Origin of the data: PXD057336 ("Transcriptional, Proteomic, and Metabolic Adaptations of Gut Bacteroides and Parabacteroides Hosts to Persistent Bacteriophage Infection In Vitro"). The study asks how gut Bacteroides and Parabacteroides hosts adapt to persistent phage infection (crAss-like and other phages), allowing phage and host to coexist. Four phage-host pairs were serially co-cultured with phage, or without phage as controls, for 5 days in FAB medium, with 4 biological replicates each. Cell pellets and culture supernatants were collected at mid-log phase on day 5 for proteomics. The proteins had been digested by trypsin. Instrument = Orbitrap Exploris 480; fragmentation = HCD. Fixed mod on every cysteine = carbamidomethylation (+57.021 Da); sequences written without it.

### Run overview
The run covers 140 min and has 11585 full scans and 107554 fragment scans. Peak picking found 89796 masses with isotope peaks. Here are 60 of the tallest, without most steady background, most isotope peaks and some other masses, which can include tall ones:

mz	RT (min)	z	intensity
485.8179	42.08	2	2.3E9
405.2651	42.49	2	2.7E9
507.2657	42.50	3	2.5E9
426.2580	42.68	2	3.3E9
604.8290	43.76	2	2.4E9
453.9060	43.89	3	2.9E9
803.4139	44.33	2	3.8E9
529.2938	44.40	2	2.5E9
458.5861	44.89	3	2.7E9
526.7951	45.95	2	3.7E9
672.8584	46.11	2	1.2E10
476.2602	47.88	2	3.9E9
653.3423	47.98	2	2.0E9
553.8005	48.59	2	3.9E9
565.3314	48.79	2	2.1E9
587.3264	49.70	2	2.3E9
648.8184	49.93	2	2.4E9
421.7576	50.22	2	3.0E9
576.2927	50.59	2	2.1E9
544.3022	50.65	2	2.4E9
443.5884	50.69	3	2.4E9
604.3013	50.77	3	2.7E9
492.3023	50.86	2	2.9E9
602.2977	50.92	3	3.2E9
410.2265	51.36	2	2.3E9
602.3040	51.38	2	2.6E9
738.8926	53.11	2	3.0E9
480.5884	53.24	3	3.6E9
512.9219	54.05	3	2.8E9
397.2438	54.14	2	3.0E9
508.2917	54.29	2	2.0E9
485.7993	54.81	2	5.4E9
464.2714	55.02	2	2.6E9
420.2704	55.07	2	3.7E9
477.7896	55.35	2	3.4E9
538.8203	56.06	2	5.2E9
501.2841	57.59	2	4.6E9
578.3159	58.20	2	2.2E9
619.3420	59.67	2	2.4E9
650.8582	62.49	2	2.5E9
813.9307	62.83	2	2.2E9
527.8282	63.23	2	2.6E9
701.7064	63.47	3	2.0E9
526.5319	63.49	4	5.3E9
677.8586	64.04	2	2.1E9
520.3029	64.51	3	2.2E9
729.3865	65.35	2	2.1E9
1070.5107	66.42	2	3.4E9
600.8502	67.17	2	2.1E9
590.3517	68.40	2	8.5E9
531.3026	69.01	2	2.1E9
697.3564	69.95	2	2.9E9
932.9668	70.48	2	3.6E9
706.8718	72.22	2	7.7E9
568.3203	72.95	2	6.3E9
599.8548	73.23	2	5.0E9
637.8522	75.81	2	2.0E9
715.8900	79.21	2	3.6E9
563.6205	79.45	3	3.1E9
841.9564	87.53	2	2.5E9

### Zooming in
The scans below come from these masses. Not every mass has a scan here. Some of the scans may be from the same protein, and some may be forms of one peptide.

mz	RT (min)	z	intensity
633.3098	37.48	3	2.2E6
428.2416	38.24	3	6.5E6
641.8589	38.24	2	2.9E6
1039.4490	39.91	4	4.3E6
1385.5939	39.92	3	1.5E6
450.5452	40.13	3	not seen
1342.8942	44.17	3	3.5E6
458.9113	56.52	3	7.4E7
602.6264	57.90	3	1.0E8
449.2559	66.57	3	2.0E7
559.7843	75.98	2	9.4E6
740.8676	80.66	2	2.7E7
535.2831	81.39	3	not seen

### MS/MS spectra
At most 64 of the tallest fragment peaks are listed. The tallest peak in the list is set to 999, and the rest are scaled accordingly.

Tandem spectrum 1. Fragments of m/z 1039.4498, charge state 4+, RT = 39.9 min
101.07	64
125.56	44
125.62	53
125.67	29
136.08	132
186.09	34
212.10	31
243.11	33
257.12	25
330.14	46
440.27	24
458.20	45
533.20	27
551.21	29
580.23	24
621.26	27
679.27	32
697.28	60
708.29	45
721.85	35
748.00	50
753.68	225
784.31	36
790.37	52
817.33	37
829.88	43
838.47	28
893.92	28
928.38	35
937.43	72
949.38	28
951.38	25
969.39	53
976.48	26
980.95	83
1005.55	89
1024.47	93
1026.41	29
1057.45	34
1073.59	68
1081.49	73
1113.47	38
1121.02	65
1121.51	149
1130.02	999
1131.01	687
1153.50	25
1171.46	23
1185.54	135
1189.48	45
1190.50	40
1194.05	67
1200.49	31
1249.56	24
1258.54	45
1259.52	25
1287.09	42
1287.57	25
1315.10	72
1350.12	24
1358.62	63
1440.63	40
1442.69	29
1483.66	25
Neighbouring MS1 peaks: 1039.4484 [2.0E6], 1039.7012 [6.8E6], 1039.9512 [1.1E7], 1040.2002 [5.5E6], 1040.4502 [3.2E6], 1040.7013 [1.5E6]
Candidate: SSSGSYQSGQGYSYSGGQQPNSSSQTDEGTTSEGNNIHRK, highly likely
Protein: DUF4834 family protein (DWX27_11495, A0A3E4KT34, Bacteroides intestinalis)
Peak identities: y3 = 440.27; y7 = 838.47; y13 = 1442.69; y13^2+ = 721.85; y15^2+ = 829.88; y16^2+ = 893.92; y17^2+ = 937.43; y18^2+ = 980.95; y19^2+ = 1024.47; y20^2+ = 1081.49; y21^2+ = 1130.02; y21^3+ = 753.68; y22^2+ = 1194.05; y25^2+ = 1315.10; y26^2+ = 1358.62; y28^2+ = 1483.66; y33^3+ = 1153.50; b7 = 697.28; b8 = 784.31; b10 = 969.39; b11 = 1026.41; b12 = 1189.48; y21-H2O^2+ = 1121.02; y21-NH3^2+ = 1121.51; y22-NH3^2+ = 1185.54; y23-NH3^2+ = 1249.56; b6-H2O = 551.21; b7-H2O = 679.27; b10-H2O = 951.38; b12-H2O = 1171.46; GQ internal = 186.09; PN internal = 212.10; GQG internal = 243.11; QQ internal = 257.12; SGQG internal = 330.14; immonium Q = 101.07; immonium Y = 136.08

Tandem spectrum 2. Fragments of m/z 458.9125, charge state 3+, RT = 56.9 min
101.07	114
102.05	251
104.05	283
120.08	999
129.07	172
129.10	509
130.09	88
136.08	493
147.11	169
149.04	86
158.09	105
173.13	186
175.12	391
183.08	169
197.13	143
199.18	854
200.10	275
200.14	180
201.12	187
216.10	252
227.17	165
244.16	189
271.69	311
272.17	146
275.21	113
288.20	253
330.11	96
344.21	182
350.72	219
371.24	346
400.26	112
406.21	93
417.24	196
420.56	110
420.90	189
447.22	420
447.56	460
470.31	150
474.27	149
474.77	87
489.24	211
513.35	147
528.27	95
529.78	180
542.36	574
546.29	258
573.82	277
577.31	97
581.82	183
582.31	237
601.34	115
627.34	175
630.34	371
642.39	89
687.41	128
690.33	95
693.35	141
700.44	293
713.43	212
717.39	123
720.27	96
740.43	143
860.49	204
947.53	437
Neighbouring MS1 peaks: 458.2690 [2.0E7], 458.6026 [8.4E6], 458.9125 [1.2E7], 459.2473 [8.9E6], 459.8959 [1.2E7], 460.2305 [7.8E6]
Candidate: NPARLEFEELR via the M+1 peak, highly likely
Protein: DNA-directed RNA polymerase subunit beta' (rpoC, A0A412Y7M5, Bacteroides intestinalis)
Peak identities: y1 = 175.12; y2 = 288.20; y3 = 417.24; y4 = 546.29; y5 = 693.35; y9^2+ = 581.82; y10^2+ = 630.34; y10^3+ = 420.56; y1-NH3 = 158.09; y4-H2O = 528.27; b7-NH3^2+ = 406.21; immonium E = 102.05; immonium F = 120.08; y10^3+ iso1 = 420.90; y9^2+ iso1 = 582.31

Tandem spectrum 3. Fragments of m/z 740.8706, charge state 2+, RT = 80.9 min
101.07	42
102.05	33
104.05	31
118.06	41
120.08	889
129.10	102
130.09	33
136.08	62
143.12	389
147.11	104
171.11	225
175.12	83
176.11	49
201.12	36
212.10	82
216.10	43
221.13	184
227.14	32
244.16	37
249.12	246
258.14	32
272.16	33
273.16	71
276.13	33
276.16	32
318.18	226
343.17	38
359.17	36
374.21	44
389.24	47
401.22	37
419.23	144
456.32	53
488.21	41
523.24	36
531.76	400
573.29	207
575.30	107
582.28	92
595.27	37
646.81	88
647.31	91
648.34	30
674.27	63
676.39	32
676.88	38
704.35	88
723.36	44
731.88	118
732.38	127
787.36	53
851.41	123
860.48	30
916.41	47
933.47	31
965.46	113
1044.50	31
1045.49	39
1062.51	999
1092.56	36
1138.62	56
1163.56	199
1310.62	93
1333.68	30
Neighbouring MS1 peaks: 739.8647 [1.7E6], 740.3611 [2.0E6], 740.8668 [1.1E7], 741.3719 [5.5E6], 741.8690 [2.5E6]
Candidate: GIFTPNFEGEIEK, almost certain
Protein: Isopentenyl-diphosphate Delta-isomerase (idi, A0A6N2VME6, Bacteroides intestinalis)
Peak identities: y1 = 147.11; y2 = 276.16; y3 = 389.24; y5 = 575.30; y6 = 704.35; y7 = 851.41; y8 = 965.46; y9 = 1062.51; y9^2+ = 531.76; y10 = 1163.56; y10^2+ = 582.28; y11 = 1310.62; b2 = 171.11; b3 = 318.18; b4 = 419.23; y1-H2O = 129.10; y1-NH3 = 130.09; y2-H2O = 258.14; y9-H2O = 1044.50; y9-NH3 = 1045.49; y9-NH3^2+ = 523.24; y11-H2O^2+ = 646.81; b4-H2O = 401.22; a2 = 143.12; PN internal = 212.10; FT-CO internal = 221.13; FT internal = 249.12; PNF internal = 359.17; PNFE internal = 488.21; PNFEGE internal = 674.27; immonium E = 102.05; immonium F = 120.08; y11-H2O^2+ iso1 = 647.31

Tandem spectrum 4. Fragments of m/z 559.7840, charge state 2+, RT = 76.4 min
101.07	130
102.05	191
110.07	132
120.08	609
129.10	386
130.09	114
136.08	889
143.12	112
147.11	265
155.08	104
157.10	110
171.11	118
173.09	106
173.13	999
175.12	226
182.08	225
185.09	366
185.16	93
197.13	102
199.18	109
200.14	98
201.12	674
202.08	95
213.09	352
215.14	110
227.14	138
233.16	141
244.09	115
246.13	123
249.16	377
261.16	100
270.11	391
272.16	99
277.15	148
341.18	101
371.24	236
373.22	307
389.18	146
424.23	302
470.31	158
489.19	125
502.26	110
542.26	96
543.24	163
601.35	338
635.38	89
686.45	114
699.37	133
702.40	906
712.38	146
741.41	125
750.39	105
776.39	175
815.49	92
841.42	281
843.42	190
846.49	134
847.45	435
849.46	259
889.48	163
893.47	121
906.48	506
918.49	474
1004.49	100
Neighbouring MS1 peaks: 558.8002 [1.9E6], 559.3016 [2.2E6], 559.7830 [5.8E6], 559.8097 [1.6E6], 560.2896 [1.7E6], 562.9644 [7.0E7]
Candidate: DPGFTMVPVR, almost certain
Protein: SsrA-binding protein (smpB, A0A4Q5H8Q6, Bacteroides intestinalis)
Peak identities: y1 = 175.12; y3 = 371.24; y4 = 470.31; y5 = 601.35; y6 = 702.40; y7 = 849.46; y8 = 906.48; b2 = 213.09; b3 = 270.11; a2 = 185.09; immonium F = 120.08

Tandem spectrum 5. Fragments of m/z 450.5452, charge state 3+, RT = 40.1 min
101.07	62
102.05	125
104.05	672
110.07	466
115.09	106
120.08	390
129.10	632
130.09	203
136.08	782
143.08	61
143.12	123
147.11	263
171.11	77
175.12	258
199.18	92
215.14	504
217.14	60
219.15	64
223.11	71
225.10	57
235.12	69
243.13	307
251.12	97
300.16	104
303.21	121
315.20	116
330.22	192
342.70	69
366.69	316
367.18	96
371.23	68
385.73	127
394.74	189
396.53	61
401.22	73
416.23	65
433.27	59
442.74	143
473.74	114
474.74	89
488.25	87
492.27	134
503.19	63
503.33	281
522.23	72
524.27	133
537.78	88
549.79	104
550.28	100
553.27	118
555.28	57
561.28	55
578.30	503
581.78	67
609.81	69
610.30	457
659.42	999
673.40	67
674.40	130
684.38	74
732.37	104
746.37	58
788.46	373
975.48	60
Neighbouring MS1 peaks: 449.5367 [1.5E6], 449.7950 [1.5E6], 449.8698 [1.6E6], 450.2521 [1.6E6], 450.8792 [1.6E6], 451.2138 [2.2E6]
Candidate: YSHDYPGHFVK, highly likely
Protein: Replication-associated recombination protein A (DW712_00515, A0A414LKS5, Bacteroides intestinalis)
Peak identities: y1 = 147.11; y6 = 684.38; y6^2+ = 342.70; y9^3+ = 367.18; b4 = 503.19; y1-H2O = 129.10; y1-NH3 = 130.09; a2 = 223.11; immonium H = 110.07; immonium F = 120.08; immonium Y = 136.08

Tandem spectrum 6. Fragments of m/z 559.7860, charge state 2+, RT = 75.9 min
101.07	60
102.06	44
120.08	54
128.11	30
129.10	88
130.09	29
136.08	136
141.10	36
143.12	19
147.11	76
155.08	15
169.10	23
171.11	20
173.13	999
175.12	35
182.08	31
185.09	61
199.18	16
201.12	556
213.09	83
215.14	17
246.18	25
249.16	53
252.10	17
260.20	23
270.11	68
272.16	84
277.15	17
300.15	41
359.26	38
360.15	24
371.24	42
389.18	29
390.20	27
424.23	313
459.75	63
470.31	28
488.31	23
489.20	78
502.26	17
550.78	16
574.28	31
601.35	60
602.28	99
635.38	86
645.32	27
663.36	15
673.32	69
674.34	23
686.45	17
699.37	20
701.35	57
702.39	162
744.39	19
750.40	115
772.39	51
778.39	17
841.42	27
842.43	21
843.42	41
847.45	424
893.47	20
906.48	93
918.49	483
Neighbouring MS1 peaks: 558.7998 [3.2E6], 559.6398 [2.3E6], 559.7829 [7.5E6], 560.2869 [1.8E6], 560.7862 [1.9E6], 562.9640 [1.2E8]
Same precursor as scan 4 and at about the same time. Recurring here: that scan's b2, b3, y1, y3, y4, y5, y6 and y8.
Candidate: DPGFTMVPVR, highly likely
Protein: SsrA-binding protein (smpB, A0A4Q5H8Q6, Bacteroides intestinalis)
Peak identities: y1 = 175.12; y3 = 371.24; y4 = 470.31; y5 = 601.35; y6 = 702.39; y8 = 906.48; b2 = 213.09; b3 = 270.11; b3-H2O = 252.10; a2 = 185.09; precursor-H2O^2+ = 550.78; immonium F = 120.08

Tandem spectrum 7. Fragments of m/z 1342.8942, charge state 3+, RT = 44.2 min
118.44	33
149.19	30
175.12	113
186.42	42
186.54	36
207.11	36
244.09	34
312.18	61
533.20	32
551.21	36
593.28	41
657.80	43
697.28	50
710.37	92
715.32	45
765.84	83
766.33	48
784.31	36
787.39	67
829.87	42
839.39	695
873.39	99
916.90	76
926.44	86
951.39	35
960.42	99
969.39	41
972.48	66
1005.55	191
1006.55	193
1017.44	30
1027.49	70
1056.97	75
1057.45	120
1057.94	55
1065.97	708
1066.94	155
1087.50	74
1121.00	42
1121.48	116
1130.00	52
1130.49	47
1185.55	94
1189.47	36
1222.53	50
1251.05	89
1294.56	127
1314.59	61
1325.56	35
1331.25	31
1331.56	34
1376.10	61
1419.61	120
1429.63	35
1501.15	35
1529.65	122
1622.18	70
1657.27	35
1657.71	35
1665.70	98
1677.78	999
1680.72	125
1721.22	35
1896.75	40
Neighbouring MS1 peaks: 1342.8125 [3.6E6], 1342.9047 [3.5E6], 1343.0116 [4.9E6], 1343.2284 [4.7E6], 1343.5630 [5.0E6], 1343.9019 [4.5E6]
Compared with scan 1, the neutral mass is about 128.11 Da lighter. The peaks in common include that scan's b7, b8, b10 and b12. Moved by the same mass, divided by the ion's charge: scan 1's y7 to 710.37 (y6 here), y13 to 1314.59 (y12 here), y13^2+ to 657.80 (y12^2+ here), y15^2+ to 765.84 (y14^2+ here), y16^2+ to 829.87 (y15^2+ here).
Candidate: SSSGSYQSGQGYSYSGGQQPNSSSQTDEGTTSEGNNIHR, almost certain
Protein: DUF4834 family protein (DWX27_11495, A0A3E4KT34, Bacteroides intestinalis)
Peak identities: y1 = 175.12; y2 = 312.18; y6 = 710.37; y8 = 926.44; y9 = 1027.49; y11 = 1185.55; y11^2+ = 593.28; y12 = 1314.59; y12^2+ = 657.80; y13 = 1429.63; y13^2+ = 715.32; y14^2+ = 765.84; y15^2+ = 829.87; y16^2+ = 873.39; y17^2+ = 916.90; y18^2+ = 960.42; y19^2+ = 1017.44; y20^2+ = 1065.97; y21^2+ = 1130.00; y23^2+ = 1222.53; y24^2+ = 1251.05; y25^2+ = 1294.56; y26^2+ = 1376.10; y27^2+ = 1419.61; y28^2+ = 1501.15; y29^2+ = 1529.65; y31^2+ = 1622.18; y32^2+ = 1665.70; b7 = 697.28; b8 = 784.31; b10 = 969.39; b12 = 1189.47; b19 = 1896.75; y20-H2O^2+ = 1056.97; y20-NH3^2+ = 1057.45; y21-NH3^2+ = 1121.48; y33-NH3^2+ = 1721.22; b3-H2O = 244.09; b6-H2O = 551.21

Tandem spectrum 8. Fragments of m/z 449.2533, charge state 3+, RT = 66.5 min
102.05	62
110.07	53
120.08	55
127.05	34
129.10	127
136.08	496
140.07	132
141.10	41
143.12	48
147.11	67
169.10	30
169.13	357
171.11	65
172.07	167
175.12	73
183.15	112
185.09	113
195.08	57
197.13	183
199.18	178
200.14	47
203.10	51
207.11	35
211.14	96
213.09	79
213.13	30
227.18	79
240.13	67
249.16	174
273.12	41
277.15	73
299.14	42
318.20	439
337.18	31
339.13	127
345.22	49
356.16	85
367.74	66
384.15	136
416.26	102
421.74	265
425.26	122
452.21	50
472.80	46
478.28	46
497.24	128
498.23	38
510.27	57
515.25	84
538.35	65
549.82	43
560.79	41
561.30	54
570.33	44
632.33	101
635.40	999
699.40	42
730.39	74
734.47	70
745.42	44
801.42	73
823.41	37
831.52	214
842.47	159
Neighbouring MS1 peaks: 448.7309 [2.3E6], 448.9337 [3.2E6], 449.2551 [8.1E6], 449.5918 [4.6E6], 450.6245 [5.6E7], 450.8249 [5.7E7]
Candidate: ETGNLPVPLHLR, highly likely
Protein: Replication-associated recombination protein A (DW712_00515, A0A414LKS5, Bacteroides intestinalis)
Peak identities: y1 = 175.12; y3 = 425.26; y3^2+ = 213.13; y4 = 538.35; y5 = 635.40; y5^2+ = 318.20; y6 = 734.47; y6^2+ = 367.74; y7 = 831.52; y7^2+ = 416.26; y8^2+ = 472.80; b5 = 515.25; y10-NH3^2+ = 549.82; b2-H2O = 213.09; b4-H2O = 384.15; b5-H2O = 497.24; a1 = 102.05; a2 = 203.10; TGN internal = 273.12; immonium H = 110.07
Likely interfering peptide: YLIIPLAGGKGDK (3+), giving y1 = 147.11; b2 = 277.15; y6 = 561.30; y7 = 632.33; y8 = 745.42; y9 = 842.47

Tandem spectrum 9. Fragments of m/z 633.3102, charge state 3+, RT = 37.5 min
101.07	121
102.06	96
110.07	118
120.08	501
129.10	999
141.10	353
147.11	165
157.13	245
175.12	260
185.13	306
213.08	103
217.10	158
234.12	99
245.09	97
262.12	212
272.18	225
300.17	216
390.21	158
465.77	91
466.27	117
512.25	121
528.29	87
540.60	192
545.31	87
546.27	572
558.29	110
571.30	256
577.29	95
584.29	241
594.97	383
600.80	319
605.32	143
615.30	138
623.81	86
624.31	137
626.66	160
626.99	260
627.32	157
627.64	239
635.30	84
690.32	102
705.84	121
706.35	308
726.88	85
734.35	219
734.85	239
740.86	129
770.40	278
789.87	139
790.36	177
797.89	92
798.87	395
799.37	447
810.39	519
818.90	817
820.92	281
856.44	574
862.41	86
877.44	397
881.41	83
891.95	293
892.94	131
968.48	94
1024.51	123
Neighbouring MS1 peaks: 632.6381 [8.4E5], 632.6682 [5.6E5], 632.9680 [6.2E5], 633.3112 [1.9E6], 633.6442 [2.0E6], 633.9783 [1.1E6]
Candidate: LWEAQDNAAEQKHAER via the M+2 peak, more likely than not
Protein: Replication-associated recombination protein A (DW712_00515, A0A414LKS5, Bacteroides intestinalis), if the peptide is right
Peak identities: y1 = 175.12; y4 = 512.25; y8 = 968.48; y10^2+ = 577.29; y13^2+ = 734.35; y14^2+ = 798.87; b2 = 300.17; y12-NH3^2+ = 690.32; y14-H2O^2+ = 789.87; y14-NH3^2+ = 790.36; a2 = 272.18; immonium Q = 101.07; immonium E = 102.06; immonium H = 110.07; y13^2+ iso1 = 734.85; y14^2+ iso1 = 799.37

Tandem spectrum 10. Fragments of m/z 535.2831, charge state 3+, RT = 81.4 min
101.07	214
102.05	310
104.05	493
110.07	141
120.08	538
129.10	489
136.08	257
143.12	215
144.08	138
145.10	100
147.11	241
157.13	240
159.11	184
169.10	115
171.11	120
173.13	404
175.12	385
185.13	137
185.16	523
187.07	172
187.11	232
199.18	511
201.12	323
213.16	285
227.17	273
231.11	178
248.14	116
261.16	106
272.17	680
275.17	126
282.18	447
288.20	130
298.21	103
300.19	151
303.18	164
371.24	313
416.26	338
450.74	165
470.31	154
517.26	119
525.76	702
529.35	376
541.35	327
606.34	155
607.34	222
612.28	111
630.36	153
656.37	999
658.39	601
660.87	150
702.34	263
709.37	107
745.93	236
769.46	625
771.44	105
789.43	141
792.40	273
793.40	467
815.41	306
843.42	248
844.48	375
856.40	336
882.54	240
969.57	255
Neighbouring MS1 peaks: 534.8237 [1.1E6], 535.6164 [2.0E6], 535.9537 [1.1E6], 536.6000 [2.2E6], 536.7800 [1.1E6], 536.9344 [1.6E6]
Candidate: SLEKEDLMELLQR, almost certain
Protein: Replication-associated recombination protein A (DW712_00515, A0A414LKS5, Bacteroides intestinalis)
Peak identities: y1 = 175.12; y2 = 303.18; y3 = 416.26; y4 = 529.35; y5 = 658.39; y6 = 789.43; b2 = 201.12; b7 = 815.41; a2 = 173.13; immonium Q = 101.07; immonium E = 102.05; immonium M = 104.05
Likely interfering peptide: VSLLDAVPVR (2+), giving b2 = 187.11; b3 = 300.19; y3 = 371.24; y4 = 470.31; y5 = 541.35; y6 = 656.37; y7 = 769.46; y8 = 882.54; y9 = 969.57

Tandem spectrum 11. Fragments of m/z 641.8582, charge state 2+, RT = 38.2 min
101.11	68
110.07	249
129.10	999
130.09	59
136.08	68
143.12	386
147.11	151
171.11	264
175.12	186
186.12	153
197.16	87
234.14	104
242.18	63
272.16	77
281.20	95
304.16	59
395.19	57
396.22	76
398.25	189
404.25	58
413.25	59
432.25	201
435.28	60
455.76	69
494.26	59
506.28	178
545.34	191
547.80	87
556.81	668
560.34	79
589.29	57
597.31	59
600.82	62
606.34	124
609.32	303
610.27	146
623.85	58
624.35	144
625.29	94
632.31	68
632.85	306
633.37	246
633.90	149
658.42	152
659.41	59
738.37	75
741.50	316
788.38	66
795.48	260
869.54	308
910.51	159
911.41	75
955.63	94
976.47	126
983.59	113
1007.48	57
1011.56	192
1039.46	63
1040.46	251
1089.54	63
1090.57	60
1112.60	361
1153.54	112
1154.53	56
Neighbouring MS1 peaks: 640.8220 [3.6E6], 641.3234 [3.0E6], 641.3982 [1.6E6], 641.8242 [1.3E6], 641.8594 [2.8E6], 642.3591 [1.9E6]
Candidate: AVTTDHILKER, almost certain
Protein: Replication-associated recombination protein A (DW712_00515, A0A414LKS5, Bacteroides intestinalis)
Peak identities: y1 = 175.12; y2 = 304.16; y4 = 545.34; y5 = 658.42; y6 = 795.48; y6^2+ = 398.25; y7 = 910.51; y7^2+ = 455.76; y8 = 1011.56; y8^2+ = 506.28; y9 = 1112.60; y9^2+ = 556.81; y10^2+ = 606.34; b2 = 171.11; b3 = 272.16; b6 = 625.29; b7 = 738.37; y9-H2O^2+ = 547.80; a2 = 143.12; precursor-H2O^2+ = 632.85; LK internal = 242.18; immonium K = 101.11; immonium H = 110.07

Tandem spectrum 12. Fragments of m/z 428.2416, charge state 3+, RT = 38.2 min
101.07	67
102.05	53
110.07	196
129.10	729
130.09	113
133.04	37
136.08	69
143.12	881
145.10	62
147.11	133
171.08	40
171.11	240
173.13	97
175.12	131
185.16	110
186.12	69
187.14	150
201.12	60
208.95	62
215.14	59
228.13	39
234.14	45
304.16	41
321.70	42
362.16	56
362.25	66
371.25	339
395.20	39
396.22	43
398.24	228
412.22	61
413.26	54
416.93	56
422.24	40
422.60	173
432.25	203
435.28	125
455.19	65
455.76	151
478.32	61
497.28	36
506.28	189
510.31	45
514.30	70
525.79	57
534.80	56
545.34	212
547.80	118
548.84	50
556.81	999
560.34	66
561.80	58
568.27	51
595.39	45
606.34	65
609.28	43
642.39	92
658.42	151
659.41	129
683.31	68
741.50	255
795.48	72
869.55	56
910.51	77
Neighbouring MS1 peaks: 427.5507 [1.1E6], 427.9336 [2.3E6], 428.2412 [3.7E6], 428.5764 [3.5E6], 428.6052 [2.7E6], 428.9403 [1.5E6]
The same neutral mass as scan 11, in a different charge state and at about the same time. Shared peaks include scan 11's y5, y6, y6^2+, y7, y7^2+, y8^2+, y9^2+ and y10^2+.
Candidate: AVTTDHILKER, almost certain
Protein: Replication-associated recombination protein A (DW712_00515, A0A414LKS5, Bacteroides intestinalis)
Peak identities: y1 = 175.12; y2 = 304.16; y4 = 545.34; y5 = 658.42; y6 = 795.48; y6^2+ = 398.24; y7 = 910.51; y7^2+ = 455.76; y8^2+ = 506.28; y9^2+ = 556.81; y10^2+ = 606.34; b2 = 171.11; y8-H2O^2+ = 497.28; y9-H2O^2+ = 547.80; a2 = 143.12; precursor-H2O^3+ = 422.24; VT-CO internal = 173.13; VT internal = 201.12; TTDH internal = 455.19; immonium E = 102.05; immonium H = 110.07

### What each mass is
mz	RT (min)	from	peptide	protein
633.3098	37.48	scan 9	LWEAQDNAAEQKHAER via the M+2 peak (uncertain)	Replication-associated recombination protein A (A0A414LKS5), if the peptide is right
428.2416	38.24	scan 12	AVTTDHILKER	Replication-associated recombination protein A (A0A414LKS5)
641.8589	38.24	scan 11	AVTTDHILKER	Replication-associated recombination protein A (A0A414LKS5)
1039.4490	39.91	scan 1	SSSGSYQSGQGYSYSGGQQPNSSSQTDEGTTSEGNNIHRK	DUF4834 family protein (A0A3E4KT34)
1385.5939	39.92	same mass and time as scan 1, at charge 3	SSSGSYQSGQGYSYSGGQQPNSSSQTDEGTTSEGNNIHRK	DUF4834 family protein (A0A3E4KT34)
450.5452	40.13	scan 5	YSHDYPGHFVK	Replication-associated recombination protein A (A0A414LKS5)
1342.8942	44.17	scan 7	SSSGSYQSGQGYSYSGGQQPNSSSQTDEGTTSEGNNIHR	DUF4834 family protein (A0A3E4KT34)
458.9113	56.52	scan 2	NPARLEFEELR via the M+1 peak	rpoC
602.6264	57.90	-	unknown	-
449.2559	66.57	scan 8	ETGNLPVPLHLR	Replication-associated recombination protein A (A0A414LKS5)
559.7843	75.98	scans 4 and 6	DPGFTMVPVR	smpB
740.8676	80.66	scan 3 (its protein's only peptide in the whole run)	GIFTPNFEGEIEK	idi (rests on one peptide)
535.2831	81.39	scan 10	SLEKEDLMELLQR	Replication-associated recombination protein A (A0A414LKS5)

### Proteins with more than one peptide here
- Scans 1 and 7: 2 peptides of DUF4834 family protein (DWX27_11495, A0A3E4KT34, Bacteroides intestinalis). These scans cover residues 39-78 of its 98 residues.
- Scans 5, 8, 10, 11 and 12: 4 peptides of Replication-associated recombination protein A (DW712_00515, A0A414LKS5, Bacteroides intestinalis). These scans cover residues 153-176, 345-356 and 374-384 of its 424 residues. Scan 9 may belong here too.